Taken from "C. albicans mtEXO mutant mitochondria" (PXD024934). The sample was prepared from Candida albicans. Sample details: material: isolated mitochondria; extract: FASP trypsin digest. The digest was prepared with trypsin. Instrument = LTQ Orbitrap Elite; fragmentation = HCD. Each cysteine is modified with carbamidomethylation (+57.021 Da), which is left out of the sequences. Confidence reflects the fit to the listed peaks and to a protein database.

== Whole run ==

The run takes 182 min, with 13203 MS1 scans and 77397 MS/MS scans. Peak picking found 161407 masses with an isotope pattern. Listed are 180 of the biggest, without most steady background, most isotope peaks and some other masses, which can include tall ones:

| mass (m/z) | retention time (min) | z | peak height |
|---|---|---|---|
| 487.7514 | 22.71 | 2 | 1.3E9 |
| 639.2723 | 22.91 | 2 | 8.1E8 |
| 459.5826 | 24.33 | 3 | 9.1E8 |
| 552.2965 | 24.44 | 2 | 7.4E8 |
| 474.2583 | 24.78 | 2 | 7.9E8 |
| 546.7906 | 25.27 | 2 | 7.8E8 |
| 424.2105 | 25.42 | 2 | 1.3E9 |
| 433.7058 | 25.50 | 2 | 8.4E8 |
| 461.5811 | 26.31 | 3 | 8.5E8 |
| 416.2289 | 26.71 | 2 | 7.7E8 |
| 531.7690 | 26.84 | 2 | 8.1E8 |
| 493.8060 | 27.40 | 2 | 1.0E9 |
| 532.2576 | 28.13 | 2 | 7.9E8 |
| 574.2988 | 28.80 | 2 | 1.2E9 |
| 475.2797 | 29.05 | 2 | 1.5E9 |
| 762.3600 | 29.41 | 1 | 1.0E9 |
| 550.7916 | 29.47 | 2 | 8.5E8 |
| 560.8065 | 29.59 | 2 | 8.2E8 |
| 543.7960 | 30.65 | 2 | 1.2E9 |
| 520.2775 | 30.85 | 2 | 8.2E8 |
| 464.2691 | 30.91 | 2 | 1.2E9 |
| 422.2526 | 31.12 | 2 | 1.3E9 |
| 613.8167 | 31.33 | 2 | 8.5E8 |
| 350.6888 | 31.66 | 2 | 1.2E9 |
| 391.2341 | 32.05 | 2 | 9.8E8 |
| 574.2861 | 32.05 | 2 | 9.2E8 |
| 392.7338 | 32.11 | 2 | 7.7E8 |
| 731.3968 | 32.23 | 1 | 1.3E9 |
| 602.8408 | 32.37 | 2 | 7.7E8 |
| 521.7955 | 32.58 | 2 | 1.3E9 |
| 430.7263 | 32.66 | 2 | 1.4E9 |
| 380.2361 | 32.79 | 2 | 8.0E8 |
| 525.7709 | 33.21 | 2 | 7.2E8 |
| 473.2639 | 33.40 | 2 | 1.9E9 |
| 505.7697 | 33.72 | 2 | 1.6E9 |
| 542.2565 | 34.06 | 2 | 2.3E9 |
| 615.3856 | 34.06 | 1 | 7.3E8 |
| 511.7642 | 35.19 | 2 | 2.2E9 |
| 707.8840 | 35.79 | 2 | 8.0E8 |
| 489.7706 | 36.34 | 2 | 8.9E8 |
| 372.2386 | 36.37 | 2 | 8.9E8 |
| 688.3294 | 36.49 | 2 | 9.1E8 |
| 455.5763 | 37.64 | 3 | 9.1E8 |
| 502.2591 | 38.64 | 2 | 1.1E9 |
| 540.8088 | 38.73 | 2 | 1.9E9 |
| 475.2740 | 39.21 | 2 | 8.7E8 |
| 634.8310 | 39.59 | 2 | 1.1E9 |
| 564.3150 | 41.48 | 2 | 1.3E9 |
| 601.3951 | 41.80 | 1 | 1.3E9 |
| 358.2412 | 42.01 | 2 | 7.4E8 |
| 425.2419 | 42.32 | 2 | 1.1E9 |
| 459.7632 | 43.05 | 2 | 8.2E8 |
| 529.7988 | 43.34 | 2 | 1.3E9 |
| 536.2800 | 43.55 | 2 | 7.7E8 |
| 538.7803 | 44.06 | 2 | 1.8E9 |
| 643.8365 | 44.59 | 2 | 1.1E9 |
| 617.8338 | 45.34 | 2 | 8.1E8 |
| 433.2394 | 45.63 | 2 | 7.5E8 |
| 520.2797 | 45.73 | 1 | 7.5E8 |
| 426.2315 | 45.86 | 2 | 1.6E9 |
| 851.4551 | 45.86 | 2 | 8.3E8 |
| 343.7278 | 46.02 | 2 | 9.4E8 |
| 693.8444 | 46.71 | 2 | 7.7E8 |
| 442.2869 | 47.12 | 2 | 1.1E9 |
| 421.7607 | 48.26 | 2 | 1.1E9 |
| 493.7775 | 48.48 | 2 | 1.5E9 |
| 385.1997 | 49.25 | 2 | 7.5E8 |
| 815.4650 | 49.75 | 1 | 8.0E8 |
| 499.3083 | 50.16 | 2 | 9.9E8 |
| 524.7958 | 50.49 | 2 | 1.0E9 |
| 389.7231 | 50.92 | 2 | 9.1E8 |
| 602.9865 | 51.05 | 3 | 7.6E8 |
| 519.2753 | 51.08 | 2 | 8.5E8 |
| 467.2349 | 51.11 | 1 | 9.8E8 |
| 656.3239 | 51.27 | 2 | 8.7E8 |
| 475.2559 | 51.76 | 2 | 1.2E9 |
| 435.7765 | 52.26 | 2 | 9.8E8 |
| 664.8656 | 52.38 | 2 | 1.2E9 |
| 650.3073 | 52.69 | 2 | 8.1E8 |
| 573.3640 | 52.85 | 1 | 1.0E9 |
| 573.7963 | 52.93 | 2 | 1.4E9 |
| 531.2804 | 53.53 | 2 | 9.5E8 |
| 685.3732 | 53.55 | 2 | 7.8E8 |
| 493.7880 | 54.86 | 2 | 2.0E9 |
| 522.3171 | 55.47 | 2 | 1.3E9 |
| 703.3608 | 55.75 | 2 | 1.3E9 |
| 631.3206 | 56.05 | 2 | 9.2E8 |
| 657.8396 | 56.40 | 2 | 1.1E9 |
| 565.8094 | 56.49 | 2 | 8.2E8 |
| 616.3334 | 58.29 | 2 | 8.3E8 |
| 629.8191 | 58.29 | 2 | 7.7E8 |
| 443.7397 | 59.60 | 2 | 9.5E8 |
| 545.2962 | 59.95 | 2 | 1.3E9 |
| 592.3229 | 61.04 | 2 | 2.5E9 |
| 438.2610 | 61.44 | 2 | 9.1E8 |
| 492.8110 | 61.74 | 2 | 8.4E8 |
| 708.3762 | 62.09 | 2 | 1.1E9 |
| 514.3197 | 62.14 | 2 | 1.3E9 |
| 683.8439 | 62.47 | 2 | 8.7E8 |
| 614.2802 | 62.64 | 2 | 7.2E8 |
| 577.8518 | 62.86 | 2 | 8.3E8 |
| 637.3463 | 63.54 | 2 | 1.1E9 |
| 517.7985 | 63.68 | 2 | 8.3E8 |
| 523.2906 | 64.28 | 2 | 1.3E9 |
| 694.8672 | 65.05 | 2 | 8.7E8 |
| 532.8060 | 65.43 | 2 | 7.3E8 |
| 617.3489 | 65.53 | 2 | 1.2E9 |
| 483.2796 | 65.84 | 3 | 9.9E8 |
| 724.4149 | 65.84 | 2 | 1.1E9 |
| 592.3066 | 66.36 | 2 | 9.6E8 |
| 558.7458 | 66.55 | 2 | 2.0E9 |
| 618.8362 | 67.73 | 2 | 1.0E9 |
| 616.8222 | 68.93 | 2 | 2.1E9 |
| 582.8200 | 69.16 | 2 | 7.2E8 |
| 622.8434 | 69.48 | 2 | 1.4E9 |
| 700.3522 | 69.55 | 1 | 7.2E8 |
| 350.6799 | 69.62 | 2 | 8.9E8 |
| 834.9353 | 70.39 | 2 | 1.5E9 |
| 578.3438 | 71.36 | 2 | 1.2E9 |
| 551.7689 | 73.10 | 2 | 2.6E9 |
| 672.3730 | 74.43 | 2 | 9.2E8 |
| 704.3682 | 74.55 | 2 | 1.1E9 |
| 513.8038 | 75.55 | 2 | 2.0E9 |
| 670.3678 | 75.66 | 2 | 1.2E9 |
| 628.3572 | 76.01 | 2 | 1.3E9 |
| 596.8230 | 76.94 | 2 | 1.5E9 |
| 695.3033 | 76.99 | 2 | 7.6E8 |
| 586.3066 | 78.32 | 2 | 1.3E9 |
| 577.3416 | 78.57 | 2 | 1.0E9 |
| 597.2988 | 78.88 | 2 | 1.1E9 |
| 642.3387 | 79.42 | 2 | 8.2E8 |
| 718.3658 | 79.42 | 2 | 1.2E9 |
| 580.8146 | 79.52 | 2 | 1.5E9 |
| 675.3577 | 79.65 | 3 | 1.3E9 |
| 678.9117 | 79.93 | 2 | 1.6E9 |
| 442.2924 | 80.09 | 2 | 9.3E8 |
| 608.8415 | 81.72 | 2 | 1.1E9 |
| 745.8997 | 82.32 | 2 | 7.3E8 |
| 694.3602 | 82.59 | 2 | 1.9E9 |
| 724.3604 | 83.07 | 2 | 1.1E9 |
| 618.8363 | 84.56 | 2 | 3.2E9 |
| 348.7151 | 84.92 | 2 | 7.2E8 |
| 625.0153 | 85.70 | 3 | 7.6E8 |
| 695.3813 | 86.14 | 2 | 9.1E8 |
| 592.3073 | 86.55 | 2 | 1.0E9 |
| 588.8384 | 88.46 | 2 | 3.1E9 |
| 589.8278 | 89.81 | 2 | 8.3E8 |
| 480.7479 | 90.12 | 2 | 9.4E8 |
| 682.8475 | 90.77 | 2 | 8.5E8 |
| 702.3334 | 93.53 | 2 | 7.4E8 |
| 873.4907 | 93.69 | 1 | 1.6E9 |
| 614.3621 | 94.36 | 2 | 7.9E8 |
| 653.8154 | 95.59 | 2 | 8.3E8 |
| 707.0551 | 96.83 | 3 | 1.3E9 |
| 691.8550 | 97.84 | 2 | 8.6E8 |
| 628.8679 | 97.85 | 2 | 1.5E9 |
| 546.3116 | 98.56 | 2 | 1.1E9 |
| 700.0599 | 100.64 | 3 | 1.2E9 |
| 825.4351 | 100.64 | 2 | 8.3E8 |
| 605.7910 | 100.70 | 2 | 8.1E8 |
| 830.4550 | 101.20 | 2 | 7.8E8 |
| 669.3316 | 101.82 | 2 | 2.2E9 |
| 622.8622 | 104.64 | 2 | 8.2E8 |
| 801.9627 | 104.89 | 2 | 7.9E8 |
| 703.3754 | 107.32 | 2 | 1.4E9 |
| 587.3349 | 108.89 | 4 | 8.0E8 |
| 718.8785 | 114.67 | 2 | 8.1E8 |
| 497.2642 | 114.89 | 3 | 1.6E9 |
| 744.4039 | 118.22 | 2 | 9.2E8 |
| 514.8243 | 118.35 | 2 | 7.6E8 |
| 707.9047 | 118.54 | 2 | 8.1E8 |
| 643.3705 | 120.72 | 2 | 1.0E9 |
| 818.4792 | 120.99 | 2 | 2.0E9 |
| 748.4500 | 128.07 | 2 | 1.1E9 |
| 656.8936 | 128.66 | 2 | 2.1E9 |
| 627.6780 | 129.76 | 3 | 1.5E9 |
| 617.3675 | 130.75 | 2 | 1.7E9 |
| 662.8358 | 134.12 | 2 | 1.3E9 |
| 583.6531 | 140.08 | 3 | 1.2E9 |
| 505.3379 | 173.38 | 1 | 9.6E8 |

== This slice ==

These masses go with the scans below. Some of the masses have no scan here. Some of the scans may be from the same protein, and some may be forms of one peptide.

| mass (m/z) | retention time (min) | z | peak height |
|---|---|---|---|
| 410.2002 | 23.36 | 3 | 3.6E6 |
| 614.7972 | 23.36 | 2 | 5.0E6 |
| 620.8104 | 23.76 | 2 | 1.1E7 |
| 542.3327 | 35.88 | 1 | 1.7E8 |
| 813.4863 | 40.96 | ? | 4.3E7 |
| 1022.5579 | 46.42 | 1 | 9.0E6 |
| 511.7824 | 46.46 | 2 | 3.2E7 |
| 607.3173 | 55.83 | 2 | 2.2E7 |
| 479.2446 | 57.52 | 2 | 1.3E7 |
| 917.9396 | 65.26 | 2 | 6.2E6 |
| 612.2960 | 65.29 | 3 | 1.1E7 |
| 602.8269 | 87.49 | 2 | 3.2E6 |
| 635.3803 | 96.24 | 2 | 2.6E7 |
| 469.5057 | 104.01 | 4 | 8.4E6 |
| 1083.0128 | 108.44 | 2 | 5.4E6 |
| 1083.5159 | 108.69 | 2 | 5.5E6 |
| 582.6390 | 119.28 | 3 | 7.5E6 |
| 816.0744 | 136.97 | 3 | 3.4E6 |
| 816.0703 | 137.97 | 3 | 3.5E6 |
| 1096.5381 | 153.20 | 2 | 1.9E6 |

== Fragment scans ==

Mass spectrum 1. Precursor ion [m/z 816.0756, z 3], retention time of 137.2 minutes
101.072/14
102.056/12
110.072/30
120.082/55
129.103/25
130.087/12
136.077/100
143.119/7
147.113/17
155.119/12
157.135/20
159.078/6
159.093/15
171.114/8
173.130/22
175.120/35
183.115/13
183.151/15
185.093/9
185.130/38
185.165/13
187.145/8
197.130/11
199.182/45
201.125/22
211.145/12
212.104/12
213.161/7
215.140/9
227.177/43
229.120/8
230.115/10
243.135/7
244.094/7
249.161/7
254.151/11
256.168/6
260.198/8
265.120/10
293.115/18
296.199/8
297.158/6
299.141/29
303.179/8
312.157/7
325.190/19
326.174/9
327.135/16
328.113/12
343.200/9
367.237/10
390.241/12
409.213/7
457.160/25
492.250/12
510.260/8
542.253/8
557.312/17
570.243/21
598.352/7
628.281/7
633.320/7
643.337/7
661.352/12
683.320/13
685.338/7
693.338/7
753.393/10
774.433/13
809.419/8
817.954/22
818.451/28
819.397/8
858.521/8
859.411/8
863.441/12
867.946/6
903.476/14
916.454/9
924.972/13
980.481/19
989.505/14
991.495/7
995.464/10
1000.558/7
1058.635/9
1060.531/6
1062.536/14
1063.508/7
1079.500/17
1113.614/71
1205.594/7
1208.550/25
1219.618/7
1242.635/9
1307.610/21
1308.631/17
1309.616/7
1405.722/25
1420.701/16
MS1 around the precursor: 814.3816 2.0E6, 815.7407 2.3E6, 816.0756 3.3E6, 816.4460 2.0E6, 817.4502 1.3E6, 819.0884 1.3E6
Potential peptides:
1. LAASLPDDEIIVEGYSEMVTHR picked at isotope +1 [99%]
Identified fragments: 102.056 (immonium E) | 110.072 (immonium H) | 136.077 (immonium Y) | 157.135 (a2) | 175.120 (y1) | 185.130 (b2) | 212.104 (internal-AAS-18) | 230.115 (internal-AAS) | 256.168 (b3) | 325.190 (b4-18) | 326.174 (internal-LPD) | 328.113 (internal-PDD) | 343.200 (b4) | 457.160 (internal-PDDE) | 570.243 (internal-PDDEI) | 643.337 (y5) | 859.411 (y7) | 995.464 (y17^2) | 1079.500 (y9) | 1208.550 (y10) | 1307.610 (y11) | 1405.722 (b14-18) | 1420.701 (y12)

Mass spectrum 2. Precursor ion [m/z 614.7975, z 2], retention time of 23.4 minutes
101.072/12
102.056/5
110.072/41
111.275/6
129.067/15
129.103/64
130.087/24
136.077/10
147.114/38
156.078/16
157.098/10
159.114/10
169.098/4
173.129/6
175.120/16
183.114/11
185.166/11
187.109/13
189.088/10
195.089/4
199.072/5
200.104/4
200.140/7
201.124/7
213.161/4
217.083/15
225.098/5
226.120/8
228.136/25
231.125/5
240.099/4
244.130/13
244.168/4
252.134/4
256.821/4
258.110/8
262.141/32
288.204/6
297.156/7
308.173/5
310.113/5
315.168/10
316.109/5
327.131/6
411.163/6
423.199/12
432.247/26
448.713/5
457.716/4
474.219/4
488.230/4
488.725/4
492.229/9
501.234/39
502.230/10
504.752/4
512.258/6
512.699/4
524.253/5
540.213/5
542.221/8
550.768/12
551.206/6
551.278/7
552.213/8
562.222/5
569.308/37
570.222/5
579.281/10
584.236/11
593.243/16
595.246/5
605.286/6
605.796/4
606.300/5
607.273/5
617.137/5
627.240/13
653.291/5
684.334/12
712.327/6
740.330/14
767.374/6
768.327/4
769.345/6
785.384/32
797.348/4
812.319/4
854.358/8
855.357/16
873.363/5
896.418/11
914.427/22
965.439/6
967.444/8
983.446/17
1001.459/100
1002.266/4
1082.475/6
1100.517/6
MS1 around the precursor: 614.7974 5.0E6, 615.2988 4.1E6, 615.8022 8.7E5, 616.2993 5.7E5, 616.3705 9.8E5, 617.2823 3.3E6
Potential peptides:
1. AGVSETDHGIDK [99%]
Identified fragments: 101.072 (a2) | 102.056 (immonium E) | 110.072 (immonium H) | 129.067 (b2) | 129.103 (y1-18) | 130.087 (y1-17) | 147.114 (y1) | 157.098 (internal-GV) | 159.114 (internal-VS-28) | 169.098 (internal-VS-18) | 187.109 (internal-VS) | 189.088 (internal-SE-28) | 195.089 (internal-HG) | 199.072 (internal-SE-18) | 200.140 (a3) | 217.083 (internal-SE) | 228.136 (b3) | 244.130 (y2-18) | 262.141 (y2) | 297.156 (b4-18) | 308.173 (internal-HGI) | 315.168 (b4) | 411.163 (internal-TDHG) | 423.199 (internal-DHGI) | 432.247 (y4) | 448.713 (y8-18^2) | 457.716 (y8^2) | 492.229 (y9-18^2) | 501.234 (y9^2) | 550.768 (y10^2) | 569.308 (y5) | 579.281 (y11^2) | 605.796 (p-18^2) | 606.300 (p-18^2 iso1) | 684.334 (y6) | 767.374 (y7-18) | 785.384 (y7) | 797.348 (b8) | 896.418 (y8-18) | 914.427 (y8) | 983.446 (y9-18) | 1001.459 (y9) | 1082.475 (b11)

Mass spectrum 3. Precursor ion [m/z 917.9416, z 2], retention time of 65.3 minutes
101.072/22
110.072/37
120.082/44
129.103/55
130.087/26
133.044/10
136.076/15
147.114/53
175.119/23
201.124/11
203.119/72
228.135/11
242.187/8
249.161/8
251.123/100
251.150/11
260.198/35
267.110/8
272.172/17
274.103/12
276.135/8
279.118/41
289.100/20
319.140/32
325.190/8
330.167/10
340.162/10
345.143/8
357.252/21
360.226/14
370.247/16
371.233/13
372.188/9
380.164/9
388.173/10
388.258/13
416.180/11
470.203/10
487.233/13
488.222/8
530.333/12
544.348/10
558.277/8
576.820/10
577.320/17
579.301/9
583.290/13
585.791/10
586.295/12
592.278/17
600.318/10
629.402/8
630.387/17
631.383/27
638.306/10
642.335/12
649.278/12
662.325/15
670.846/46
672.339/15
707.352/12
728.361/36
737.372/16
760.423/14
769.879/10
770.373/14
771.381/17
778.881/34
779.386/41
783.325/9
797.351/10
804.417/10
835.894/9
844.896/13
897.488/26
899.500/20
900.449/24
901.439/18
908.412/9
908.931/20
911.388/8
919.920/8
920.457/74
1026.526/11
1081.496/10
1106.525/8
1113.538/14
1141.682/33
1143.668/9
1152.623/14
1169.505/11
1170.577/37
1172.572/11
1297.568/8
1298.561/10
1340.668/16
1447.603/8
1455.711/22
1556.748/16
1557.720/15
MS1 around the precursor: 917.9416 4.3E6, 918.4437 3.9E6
Potential peptides:
1. FMTNGLGSEHESGVQIK picked at isotope +1 [90%]
Identified fragments: 101.072 (immonium Q) | 110.072 (immonium H) | 120.082 (immonium F) | 129.103 (y1-18) | 130.087 (y1-17) | 147.114 (y1) | 228.135 (internal-GLG) | 242.187 (y2-18) | 251.123 (a2) | 260.198 (y2) | 274.103 (internal-GSE) | 279.118 (b2) | 370.247 (y3-18) | 371.233 (y3-17) | 372.188 (internal-SGVQ) | 380.164 (b3) | 388.258 (y3) | 544.348 (y5) | 585.791 (y11^2) | 586.295 (y11^2 iso1) | 631.383 (y6) | 642.335 (y12^2) | 662.325 (y13-17^2) | 670.846 (y13^2) | 760.423 (y7) | 769.879 (y15-17^2) | 897.488 (y8) | 908.931 (p-17^2) | 1026.526 (y9) | 1170.577 (y11) | 1340.668 (y13)

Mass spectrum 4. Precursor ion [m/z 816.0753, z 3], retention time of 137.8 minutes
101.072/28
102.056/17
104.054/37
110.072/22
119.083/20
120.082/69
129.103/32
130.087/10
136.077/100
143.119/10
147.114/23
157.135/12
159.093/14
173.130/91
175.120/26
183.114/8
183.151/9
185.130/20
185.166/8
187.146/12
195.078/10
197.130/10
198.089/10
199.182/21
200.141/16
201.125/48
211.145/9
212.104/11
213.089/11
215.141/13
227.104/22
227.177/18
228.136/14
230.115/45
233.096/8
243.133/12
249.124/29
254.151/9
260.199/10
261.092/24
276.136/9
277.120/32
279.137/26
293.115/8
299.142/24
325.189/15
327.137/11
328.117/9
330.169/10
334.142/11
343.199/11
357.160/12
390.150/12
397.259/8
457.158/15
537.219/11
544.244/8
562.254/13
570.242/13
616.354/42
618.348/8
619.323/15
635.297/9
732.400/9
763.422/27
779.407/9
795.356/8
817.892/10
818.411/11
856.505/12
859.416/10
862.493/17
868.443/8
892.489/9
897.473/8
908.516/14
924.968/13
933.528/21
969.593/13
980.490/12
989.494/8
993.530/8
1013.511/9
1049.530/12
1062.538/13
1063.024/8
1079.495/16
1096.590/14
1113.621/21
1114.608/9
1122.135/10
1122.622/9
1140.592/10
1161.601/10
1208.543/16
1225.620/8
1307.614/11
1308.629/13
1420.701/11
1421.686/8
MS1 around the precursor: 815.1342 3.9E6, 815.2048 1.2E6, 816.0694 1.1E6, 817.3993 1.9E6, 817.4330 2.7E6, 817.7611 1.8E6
Potential peptides:
1. LAASLPDDEIIVEGYSEMVTHR picked at isotope +1 [90%]
Identified fragments: 102.056 (immonium E) | 104.054 (immonium M) | 110.072 (immonium H) | 136.077 (immonium Y) | 157.135 (a2) | 175.120 (y1) | 185.130 (b2) | 325.189 (b4-18) | 343.199 (b4) | 859.416 (y7) | 1079.495 (y9) | 1208.543 (y10) | 1307.614 (y11) | 1420.701 (y12)

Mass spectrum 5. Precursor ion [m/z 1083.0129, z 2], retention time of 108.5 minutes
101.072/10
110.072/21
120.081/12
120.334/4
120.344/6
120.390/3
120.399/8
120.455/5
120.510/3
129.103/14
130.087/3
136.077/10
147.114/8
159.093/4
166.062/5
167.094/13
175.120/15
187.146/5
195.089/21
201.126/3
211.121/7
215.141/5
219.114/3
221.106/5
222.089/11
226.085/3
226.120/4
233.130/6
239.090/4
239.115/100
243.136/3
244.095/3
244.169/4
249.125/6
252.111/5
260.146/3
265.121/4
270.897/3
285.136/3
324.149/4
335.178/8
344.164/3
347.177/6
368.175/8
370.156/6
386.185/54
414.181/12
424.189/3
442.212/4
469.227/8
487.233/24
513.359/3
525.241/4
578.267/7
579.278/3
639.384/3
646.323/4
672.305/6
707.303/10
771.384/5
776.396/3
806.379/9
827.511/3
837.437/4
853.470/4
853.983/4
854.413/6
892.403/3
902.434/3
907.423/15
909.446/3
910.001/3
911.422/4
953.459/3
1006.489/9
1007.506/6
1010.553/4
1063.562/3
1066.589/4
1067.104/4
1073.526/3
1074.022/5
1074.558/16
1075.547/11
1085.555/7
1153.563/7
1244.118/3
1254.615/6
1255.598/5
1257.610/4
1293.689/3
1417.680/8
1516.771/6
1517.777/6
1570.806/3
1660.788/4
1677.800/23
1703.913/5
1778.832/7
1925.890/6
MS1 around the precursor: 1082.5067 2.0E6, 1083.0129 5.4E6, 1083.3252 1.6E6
Potential peptides:
1. THFTPYYTFVTVENEGMK picked at isotope +1 [99%]
Identified fragments: 110.072 (immonium H) | 120.081 (immonium F) | 129.103 (y1-18) | 130.087 (y1-17) | 136.077 (immonium Y) | 147.114 (y1) | 201.126 (internal-VT) | 211.121 (a2) | 221.106 (b2-18) | 226.085 (internal-EN-18) | 239.115 (b2) | 244.095 (internal-EN) | 249.125 (internal-FT) | 260.146 (y2-18) | 265.121 (internal-YT) | 285.136 (internal-HF) | 335.178 (y3) | 368.175 (b3-18) | 386.185 (b3) | 424.189 (internal-PYY) | 469.227 (b4-18) | 487.233 (b4) | 525.241 (internal-TPYY) | 578.267 (y5) | 672.305 (internal-PYYTF) | 707.303 (y6) | 806.379 (y7) | 892.403 (b7-18) | 907.423 (y8) | 1006.489 (y9) | 1073.526 (p-18^2) | 1074.022 (p-17^2) | 1153.563 (y10) | 1254.615 (y11) | 1257.610 (b10) | 1417.680 (y12) | 1660.788 (y14-17) | 1677.800 (y14) | 1778.832 (y15) | 1925.890 (y16)

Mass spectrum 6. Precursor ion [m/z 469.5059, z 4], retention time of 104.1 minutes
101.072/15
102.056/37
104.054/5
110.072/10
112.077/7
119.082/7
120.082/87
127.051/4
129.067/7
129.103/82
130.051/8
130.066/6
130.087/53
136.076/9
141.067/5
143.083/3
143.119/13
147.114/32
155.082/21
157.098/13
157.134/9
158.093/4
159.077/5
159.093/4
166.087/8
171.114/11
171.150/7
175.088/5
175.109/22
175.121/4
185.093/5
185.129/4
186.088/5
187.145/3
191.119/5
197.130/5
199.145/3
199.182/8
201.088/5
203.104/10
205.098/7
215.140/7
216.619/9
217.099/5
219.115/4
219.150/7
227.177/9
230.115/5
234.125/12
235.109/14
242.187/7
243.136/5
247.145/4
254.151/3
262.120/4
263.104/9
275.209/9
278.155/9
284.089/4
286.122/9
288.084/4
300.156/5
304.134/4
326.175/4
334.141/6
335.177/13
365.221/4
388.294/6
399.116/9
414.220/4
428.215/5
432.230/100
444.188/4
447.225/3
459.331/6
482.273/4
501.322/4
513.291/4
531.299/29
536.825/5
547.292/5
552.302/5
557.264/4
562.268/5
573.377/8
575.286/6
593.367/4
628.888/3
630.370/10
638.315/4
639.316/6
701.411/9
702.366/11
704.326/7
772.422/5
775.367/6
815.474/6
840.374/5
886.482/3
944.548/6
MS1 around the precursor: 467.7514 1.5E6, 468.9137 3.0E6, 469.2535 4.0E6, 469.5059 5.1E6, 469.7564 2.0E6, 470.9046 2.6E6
Potential peptides:
1. TTQGDDALKELENALKK picked at isotope +1 [99%]
Identified fragments: 101.072 (immonium Q) | 102.056 (immonium E) | 129.103 (y1-18) | 130.087 (y1-17) | 147.114 (y1) | 175.109 (a2) | 185.093 (b2-18) | 203.104 (b2) | 275.209 (y2) | 388.294 (y3) | 459.331 (y4) | 536.825 (y9^2) | 573.377 (y5) | 593.367 (y10^2) | 628.888 (y11^2) | 772.422 (y14^2) | 944.548 (y8)

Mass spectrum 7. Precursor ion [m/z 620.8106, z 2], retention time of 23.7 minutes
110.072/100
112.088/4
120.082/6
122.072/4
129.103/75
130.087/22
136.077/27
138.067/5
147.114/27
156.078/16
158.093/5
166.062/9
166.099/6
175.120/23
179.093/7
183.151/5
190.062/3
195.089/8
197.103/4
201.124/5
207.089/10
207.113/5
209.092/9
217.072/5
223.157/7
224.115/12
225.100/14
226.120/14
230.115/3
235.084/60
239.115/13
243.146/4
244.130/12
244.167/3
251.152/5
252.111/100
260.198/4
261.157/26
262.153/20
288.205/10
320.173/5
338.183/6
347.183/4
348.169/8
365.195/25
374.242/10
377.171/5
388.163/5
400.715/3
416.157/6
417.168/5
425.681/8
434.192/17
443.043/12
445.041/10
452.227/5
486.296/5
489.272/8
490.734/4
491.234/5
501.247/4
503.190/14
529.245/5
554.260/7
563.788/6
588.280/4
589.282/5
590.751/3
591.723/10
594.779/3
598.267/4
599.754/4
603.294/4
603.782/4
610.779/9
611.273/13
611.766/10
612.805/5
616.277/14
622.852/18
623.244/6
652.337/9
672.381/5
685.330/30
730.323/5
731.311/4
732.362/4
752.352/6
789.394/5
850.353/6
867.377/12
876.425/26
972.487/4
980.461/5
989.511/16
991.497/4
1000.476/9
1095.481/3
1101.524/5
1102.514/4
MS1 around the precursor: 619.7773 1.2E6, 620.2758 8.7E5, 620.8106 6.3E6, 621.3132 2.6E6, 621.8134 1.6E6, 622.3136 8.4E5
Potential peptides:
1. NHISHYDLNK [99%]
Identified fragments: 110.072 (immonium H) | 129.103 (y1-18) | 130.087 (y1-17) | 136.077 (immonium Y) | 147.114 (y1) | 197.103 (internal-SH-28) | 201.124 (internal-IS) | 207.089 (internal-SH-18) | 223.157 (internal-HI-28) | 224.115 (a2) | 225.100 (internal-SH) | 235.084 (b2-17) | 243.146 (y2-18) | 244.130 (y2-17) | 251.152 (internal-HI) | 252.111 (b2) | 261.157 (y2) | 320.173 (internal-HIS-18) | 338.183 (internal-HIS) | 347.183 (b3-18) | 348.169 (b3-17) | 365.195 (b3) | 374.242 (y3) | 388.163 (internal-SHY) | 416.157 (internal-HYD) | 425.681 (b7-17^2) | 434.192 (b7^2) | 452.227 (b4) | 489.272 (y4) | 490.734 (b8^2) | 501.247 (internal-ISHY) | 503.190 (internal-SHYD) | 529.245 (internal-HYDL) | 563.788 (y9^2) | 589.282 (b5) | 652.337 (y5) | 752.352 (b6) | 789.394 (y6) | 850.353 (b7-17) | 867.377 (b7) | 876.425 (y7) | 972.487 (y8-17) | 980.461 (b8) | 989.511 (y8)

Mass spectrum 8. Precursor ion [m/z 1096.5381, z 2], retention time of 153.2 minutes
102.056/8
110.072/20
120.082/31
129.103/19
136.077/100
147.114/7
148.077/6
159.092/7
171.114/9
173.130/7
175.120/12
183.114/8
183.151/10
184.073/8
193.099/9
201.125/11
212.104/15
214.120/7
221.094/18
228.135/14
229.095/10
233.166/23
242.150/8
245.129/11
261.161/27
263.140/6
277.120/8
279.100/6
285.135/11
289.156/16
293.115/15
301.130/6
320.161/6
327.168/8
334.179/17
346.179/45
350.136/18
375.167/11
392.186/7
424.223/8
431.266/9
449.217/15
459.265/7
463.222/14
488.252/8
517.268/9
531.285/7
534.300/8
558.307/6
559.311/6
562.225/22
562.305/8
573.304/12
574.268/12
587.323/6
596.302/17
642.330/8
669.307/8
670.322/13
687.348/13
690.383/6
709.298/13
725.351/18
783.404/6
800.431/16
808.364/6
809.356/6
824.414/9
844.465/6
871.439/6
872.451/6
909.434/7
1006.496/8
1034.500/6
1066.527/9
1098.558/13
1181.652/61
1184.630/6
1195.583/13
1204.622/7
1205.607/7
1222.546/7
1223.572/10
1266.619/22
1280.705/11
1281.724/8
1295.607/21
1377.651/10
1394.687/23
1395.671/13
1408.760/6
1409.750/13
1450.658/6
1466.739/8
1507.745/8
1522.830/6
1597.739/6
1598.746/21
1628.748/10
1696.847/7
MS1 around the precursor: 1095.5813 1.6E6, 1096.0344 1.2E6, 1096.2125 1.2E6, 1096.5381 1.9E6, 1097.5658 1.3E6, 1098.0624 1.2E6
Potential peptides:
1. LGYEVYGLPNYLVFHYNE picked at isotope +2 [95%]
Identified fragments: 102.056 (immonium E) | 110.072 (immonium H) | 120.082 (immonium F) | 136.077 (immonium Y) | 171.114 (b2) | 320.161 (internal-VYG) | 334.179 (b3) | 350.136 (internal-GYE) | 375.167 (internal-PNY) | 463.222 (b4) | 488.252 (internal-LPNY) | 562.225 (y4) | 587.323 (internal-PNYLV) | 709.298 (y5) | 725.351 (b6) | 808.364 (y6) | 1295.607 (y10) | 1628.748 (y13)

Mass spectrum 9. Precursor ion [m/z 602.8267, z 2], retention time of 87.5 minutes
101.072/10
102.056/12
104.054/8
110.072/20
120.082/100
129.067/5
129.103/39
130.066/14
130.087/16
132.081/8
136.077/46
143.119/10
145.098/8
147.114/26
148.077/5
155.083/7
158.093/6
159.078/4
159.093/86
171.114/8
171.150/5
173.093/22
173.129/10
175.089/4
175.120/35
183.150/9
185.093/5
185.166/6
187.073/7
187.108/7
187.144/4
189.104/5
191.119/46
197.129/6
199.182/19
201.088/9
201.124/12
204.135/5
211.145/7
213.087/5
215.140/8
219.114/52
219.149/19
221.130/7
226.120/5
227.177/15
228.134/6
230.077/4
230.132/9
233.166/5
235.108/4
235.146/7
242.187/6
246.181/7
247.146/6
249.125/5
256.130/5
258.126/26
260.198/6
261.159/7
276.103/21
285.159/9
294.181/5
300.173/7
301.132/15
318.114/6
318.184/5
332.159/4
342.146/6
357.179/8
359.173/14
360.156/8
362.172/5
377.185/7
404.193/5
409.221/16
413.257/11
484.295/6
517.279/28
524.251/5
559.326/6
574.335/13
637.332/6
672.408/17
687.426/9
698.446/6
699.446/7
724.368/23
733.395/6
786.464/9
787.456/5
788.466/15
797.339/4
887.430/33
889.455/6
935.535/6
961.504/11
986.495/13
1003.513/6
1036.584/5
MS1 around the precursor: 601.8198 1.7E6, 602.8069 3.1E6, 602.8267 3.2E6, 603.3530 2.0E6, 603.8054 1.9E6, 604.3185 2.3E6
Potential peptides:
1. FKFVSDYIGK picked at isotope +1 [40%]
Identified fragments: 120.082 (immonium F) | 129.103 (y1-18) | 130.087 (y1-17) | 136.077 (immonium Y) | 147.114 (y1) | 187.108 (y2-17) | 204.135 (y2) | 724.368 (b6) | 887.430 (b7)

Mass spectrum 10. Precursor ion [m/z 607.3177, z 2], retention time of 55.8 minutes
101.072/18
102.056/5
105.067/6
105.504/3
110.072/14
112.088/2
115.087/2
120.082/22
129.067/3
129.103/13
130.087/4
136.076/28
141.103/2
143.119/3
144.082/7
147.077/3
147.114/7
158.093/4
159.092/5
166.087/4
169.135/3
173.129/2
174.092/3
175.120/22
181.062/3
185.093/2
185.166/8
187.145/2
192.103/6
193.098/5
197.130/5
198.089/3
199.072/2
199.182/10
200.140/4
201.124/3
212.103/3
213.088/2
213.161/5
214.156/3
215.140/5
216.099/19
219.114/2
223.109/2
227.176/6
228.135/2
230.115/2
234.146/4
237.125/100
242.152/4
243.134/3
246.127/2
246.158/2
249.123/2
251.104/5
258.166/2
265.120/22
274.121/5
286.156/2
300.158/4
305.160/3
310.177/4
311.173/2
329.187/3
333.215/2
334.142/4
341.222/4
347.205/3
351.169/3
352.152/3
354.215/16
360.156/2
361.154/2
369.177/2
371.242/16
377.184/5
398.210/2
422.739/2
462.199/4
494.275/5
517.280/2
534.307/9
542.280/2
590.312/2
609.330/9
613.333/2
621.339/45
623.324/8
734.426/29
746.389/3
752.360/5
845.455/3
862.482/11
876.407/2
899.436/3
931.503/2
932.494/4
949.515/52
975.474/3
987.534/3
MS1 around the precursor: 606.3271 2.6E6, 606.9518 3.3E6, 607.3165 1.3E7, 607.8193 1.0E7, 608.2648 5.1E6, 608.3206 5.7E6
Potential peptides:
1. TYSQISYPVR [99%]
Identified fragments: 101.072 (immonium Q) | 112.088 (immonium R-17) | 136.076 (immonium Y) | 158.093 (y1-17) | 169.135 (internal-PV-28) | 173.129 (internal-IS-28) | 175.120 (y1) | 197.130 (internal-PV) | 198.089 (internal-SQ-18) | 201.124 (internal-IS) | 214.156 (internal-QI-28) | 216.099 (internal-SQ) | 223.109 (internal-YS-28) | 237.125 (a2) | 242.152 (internal-QI) | 251.104 (internal-YS) | 265.120 (b2) | 311.173 (y5^2) | 334.142 (b3-18) | 352.152 (b3) | 354.215 (y3-17) | 371.242 (y3) | 422.739 (y7-18^2) | 462.199 (b4-18) | 517.280 (y4-17) | 534.307 (y4) | 621.339 (y5) | 734.426 (y6) | 845.455 (y7-17) | 862.482 (y7) | 931.503 (y8-18) | 932.494 (y8-17) | 949.515 (y8)

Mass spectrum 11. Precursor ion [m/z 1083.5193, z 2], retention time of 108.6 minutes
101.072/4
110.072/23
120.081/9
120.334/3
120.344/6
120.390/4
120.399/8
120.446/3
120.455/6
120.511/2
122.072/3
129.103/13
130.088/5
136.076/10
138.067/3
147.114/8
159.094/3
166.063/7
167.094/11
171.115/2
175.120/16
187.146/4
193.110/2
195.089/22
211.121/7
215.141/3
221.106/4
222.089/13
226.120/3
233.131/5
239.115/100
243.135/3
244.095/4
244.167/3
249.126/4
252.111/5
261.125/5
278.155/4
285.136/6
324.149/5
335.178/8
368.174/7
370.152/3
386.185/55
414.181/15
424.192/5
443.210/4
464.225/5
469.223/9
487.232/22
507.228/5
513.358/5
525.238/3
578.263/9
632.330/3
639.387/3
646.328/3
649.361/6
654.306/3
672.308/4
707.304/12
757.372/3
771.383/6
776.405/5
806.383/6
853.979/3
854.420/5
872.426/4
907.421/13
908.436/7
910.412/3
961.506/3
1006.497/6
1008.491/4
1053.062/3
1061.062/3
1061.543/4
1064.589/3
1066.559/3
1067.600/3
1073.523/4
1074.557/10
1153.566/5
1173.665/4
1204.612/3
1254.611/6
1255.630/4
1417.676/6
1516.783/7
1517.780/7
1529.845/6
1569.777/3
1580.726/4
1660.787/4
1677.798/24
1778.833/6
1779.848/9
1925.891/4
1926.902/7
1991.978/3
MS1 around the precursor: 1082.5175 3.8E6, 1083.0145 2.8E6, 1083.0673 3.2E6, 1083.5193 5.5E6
Potential peptides:
1. THFTPYYTFVTVENEGMK picked at isotope +2 [99%]
Identified fragments: 110.072 (immonium H) | 120.081 (immonium F) | 129.103 (y1-18) | 130.088 (y1-17) | 136.076 (immonium Y) | 147.114 (y1) | 211.121 (a2) | 221.106 (b2-18) | 239.115 (b2) | 244.095 (internal-EN) | 249.126 (internal-FT) | 261.125 (y2-17) | 278.155 (y2) | 285.136 (internal-HF) | 335.178 (y3) | 368.174 (b3-18) | 386.185 (b3) | 424.192 (internal-PYY) | 464.225 (y4) | 469.223 (b4-18) | 487.232 (b4) | 525.238 (internal-TPYY) | 578.263 (y5) | 672.308 (internal-PYYTF) | 707.304 (y6) | 806.383 (y7) | 907.421 (y8) | 910.412 (b7) | 1006.497 (y9) | 1073.523 (p-18^2) | 1153.566 (y10) | 1254.611 (y11) | 1417.676 (y12) | 1580.726 (y13) | 1660.787 (y14-17) | 1677.798 (y14) | 1778.833 (y15) | 1779.848 (y15 iso1) | 1925.891 (y16) | 1926.902 (y16 iso1)

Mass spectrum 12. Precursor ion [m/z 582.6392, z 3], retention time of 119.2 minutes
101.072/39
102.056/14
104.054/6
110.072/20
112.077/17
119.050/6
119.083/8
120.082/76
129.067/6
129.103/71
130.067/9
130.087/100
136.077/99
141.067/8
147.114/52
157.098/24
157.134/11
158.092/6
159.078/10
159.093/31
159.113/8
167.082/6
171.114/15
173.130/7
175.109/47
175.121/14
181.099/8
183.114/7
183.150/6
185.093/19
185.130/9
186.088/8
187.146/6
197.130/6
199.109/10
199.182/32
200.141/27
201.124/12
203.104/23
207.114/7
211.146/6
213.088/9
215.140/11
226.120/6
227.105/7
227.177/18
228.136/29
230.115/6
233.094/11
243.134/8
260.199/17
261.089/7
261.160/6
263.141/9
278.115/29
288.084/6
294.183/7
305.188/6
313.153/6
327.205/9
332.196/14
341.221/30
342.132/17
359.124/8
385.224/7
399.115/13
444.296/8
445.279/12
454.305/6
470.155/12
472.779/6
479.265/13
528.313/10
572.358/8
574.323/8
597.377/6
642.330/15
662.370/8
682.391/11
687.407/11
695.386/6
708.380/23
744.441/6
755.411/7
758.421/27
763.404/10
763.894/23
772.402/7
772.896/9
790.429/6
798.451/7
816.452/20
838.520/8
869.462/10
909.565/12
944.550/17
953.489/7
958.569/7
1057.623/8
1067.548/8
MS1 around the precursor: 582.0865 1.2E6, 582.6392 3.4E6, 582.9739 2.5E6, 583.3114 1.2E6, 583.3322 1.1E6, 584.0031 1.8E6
Potential peptides:
1. TTQGDDALKELENALK [99%]
Identified fragments: 101.072 (immonium Q) | 102.056 (immonium E) | 129.103 (y1-18) | 130.087 (y1-17) | 147.114 (y1) | 175.109 (a2) | 185.093 (b2-18) | 203.104 (b2) | 260.199 (y2) | 288.084 (internal-GDD) | 313.153 (b3-18) | 359.124 (internal-GDDA) | 445.279 (y4) | 472.779 (y8^2) | 574.323 (y5) | 687.407 (y6) | 708.380 (y13^2) | 763.404 (y14-18^2) | 763.894 (y14-17^2) | 772.402 (y14^2) | 798.451 (y7-18) | 816.452 (y7) | 944.550 (y8) | 1057.623 (y9)

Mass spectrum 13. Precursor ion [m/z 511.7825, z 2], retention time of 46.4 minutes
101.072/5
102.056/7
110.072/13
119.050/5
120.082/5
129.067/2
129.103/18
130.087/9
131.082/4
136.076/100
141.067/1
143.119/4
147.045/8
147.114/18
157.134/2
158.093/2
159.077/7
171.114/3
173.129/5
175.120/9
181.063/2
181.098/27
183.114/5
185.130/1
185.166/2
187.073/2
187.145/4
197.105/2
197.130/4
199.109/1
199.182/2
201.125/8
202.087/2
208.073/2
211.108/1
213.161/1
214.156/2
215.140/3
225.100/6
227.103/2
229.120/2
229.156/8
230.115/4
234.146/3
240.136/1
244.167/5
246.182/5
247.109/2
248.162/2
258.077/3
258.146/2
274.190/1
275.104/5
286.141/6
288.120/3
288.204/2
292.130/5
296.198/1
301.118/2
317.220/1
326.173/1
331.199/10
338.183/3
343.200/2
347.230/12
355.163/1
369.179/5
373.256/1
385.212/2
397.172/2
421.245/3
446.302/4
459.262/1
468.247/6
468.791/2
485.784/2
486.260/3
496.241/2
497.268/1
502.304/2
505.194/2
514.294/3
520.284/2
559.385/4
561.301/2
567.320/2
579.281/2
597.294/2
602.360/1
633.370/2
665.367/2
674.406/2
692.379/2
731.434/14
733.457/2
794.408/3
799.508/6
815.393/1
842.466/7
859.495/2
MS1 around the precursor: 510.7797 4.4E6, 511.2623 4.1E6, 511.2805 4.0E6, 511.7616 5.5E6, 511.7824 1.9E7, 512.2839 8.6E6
Potential peptides:
1. YQGDLVTVK [99%]
Identified fragments: 101.072 (immonium Q) | 129.103 (y1-18) | 130.087 (y1-17) | 136.076 (immonium Y) | 147.114 (y1) | 173.129 (internal-VT-28) | 183.114 (internal-VT-18) | 185.166 (internal-LV-28) | 201.125 (internal-VT) | 213.161 (internal-LV) | 215.140 (y4-17^2) | 229.156 (y2-17) | 246.182 (y2) | 275.104 (b2-17) | 286.141 (internal-GDL) | 292.130 (b2) | 301.118 (internal-QGD) | 347.230 (y3) | 385.212 (internal-GDLV) | 421.245 (y8-18^2) | 446.302 (y4) | 559.385 (y5) | 674.406 (y6) | 731.434 (y7) | 842.466 (y8-17) | 859.495 (y8)
Probable second peptide in the scan: EVEYEVVR/2 at m/z 511.76, with 175.120 (y1) | 229.120 (b2) | 274.190 (y2) | 373.256 (y3) | 502.304 (y4) | 665.367 (y5) | 794.408 (y6)

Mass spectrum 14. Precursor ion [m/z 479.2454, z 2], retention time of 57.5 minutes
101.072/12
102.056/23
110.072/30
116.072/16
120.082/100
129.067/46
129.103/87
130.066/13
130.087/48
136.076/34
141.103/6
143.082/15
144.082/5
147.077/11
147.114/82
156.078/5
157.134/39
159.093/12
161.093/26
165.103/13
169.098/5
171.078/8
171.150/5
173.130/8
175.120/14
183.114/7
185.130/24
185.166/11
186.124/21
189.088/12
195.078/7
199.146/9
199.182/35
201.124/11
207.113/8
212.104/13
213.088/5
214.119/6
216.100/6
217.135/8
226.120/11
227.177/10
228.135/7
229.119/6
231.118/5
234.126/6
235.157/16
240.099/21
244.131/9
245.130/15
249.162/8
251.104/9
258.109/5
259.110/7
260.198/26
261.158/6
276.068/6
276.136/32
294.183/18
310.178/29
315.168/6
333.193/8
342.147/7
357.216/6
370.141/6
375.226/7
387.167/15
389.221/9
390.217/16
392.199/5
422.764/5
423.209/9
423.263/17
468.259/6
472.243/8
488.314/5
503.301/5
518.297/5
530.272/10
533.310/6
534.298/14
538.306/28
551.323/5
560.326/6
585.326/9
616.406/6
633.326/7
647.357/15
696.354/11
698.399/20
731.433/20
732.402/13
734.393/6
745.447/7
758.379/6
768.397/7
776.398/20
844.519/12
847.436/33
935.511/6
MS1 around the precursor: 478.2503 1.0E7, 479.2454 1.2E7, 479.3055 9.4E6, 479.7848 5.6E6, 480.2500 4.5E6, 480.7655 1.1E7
Potential peptides:
1. TSTEPFFK picked at isotope +1 [30%]
Identified fragments: 102.056 (immonium E) | 120.082 (immonium F) | 129.103 (y1-18) | 130.087 (y1-17) | 147.114 (y1) | 161.093 (a2) | 171.078 (b2-18) | 189.088 (b2) | 294.183 (y2) | 392.199 (internal-PFF) | 538.306 (y4) | 768.397 (y6)
Probable second peptide in the scan: ILDKLDLK/2 at m/z 479.31, with 227.177 (b2) | 260.198 (y2) | 375.226 (y3) | 488.314 (y4) | 616.406 (y5) | 731.433 (y6) | 844.519 (y7)

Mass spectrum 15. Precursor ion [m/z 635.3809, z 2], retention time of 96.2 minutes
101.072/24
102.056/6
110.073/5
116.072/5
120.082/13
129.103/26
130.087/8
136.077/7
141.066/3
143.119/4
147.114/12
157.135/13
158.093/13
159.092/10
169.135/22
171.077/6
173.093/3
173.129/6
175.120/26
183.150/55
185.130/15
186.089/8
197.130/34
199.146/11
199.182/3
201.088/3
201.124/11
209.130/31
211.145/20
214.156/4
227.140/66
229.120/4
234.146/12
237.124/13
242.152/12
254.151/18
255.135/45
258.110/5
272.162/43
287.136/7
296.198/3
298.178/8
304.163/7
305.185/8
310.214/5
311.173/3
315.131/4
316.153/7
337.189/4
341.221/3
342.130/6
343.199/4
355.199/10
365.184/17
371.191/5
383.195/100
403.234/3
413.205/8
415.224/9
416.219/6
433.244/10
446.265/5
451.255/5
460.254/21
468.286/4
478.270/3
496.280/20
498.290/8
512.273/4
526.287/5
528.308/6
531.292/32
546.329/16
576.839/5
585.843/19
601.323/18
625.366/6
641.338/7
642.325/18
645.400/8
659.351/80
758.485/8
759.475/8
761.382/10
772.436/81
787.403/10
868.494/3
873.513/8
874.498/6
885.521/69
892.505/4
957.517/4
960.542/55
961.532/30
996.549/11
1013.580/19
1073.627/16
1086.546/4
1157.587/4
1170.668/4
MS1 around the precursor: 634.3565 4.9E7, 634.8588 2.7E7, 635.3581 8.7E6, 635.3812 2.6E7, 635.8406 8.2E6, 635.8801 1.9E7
Potential peptides:
1. VPISDLVLQASK [99%]
Identified fragments: 101.072 (immonium Q) | 129.103 (y1-18) | 130.087 (y1-17) | 147.114 (y1) | 169.135 (a2) | 197.130 (b2) | 234.146 (y2) | 305.185 (y3) | 310.214 (b3) | 416.219 (y4-17) | 433.244 (y4) | 512.273 (b5) | 546.329 (y5) | 576.839 (y11-18^2) | 585.843 (y11^2) | 625.366 (b6) | 645.400 (y6) | 758.485 (y7) | 873.513 (y8) | 960.542 (y9) | 1073.627 (y10) | 1170.668 (y11)

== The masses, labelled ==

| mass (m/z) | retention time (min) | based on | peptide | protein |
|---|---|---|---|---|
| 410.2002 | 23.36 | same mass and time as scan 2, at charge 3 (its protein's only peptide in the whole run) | AGVSETDHGIDK | VPS11 (rests on one peptide) |
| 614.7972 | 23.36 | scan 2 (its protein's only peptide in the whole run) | AGVSETDHGIDK | VPS11 (rests on one peptide) |
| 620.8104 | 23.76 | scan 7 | NHISHYDLNK | MNN9 |
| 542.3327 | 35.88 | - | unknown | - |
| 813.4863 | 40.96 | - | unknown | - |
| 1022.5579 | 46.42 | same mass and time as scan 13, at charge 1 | YQGDLVTVK | SAP9 |
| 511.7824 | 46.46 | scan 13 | YQGDLVTVK | SAP9 |
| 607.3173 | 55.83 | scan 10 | TYSQISYPVR | SAP9 |
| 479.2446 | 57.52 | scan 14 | TSTEPFFK picked at isotope +1 (only a guess) | - |
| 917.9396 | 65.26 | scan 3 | FMTNGLGSEHESGVQIK picked at isotope +1 | MHD domain-containing protein (A0A1D8PL12) |
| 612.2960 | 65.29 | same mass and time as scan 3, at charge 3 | FMTNGLGSEHESGVQIK picked at isotope +1 | MHD domain-containing protein (A0A1D8PL12) |
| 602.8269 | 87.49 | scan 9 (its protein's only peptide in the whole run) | FKFVSDYIGK picked at isotope +1 (only a guess) | VPS11, if the peptide is right (rests on one peptide) |
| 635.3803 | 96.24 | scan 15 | VPISDLVLQASK | SAP9 |
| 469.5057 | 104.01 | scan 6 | TTQGDDALKELENALKK picked at isotope +1 | MNN9 |
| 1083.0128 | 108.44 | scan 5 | THFTPYYTFVTVENEGMK picked at isotope +1 | Uncharacterized protein (A0A1D8PTV5) |
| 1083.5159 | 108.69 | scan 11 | THFTPYYTFVTVENEGMK picked at isotope +2 | Uncharacterized protein (A0A1D8PTV5) |
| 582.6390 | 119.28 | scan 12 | TTQGDDALKELENALK | MNN9 |
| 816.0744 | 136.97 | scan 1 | LAASLPDDEIIVEGYSEMVTHR picked at isotope +1 | MNN9 |
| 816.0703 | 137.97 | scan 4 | LAASLPDDEIIVEGYSEMVTHR picked at isotope +1 | MNN9 |
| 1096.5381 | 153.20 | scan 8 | LGYEVYGLPNYLVFHYNE picked at isotope +2 | MNN9 |

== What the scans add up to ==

- Scans 1, 4, 6, 7, 8 and 12: 5 peptides of Mannan polymerase complex subunit MNN9 (MNN9, P53697). These scans cover residues 71-80, 130-146, 269-290 and 351-368 of its 368 residues.
- Scans 10, 13 and 15: 3 peptides of Secreted aspartic protease 9 (SAP9, Q59SU1). These scans cover residues 320-328, 332-341 and 427-438 of its 544 residues.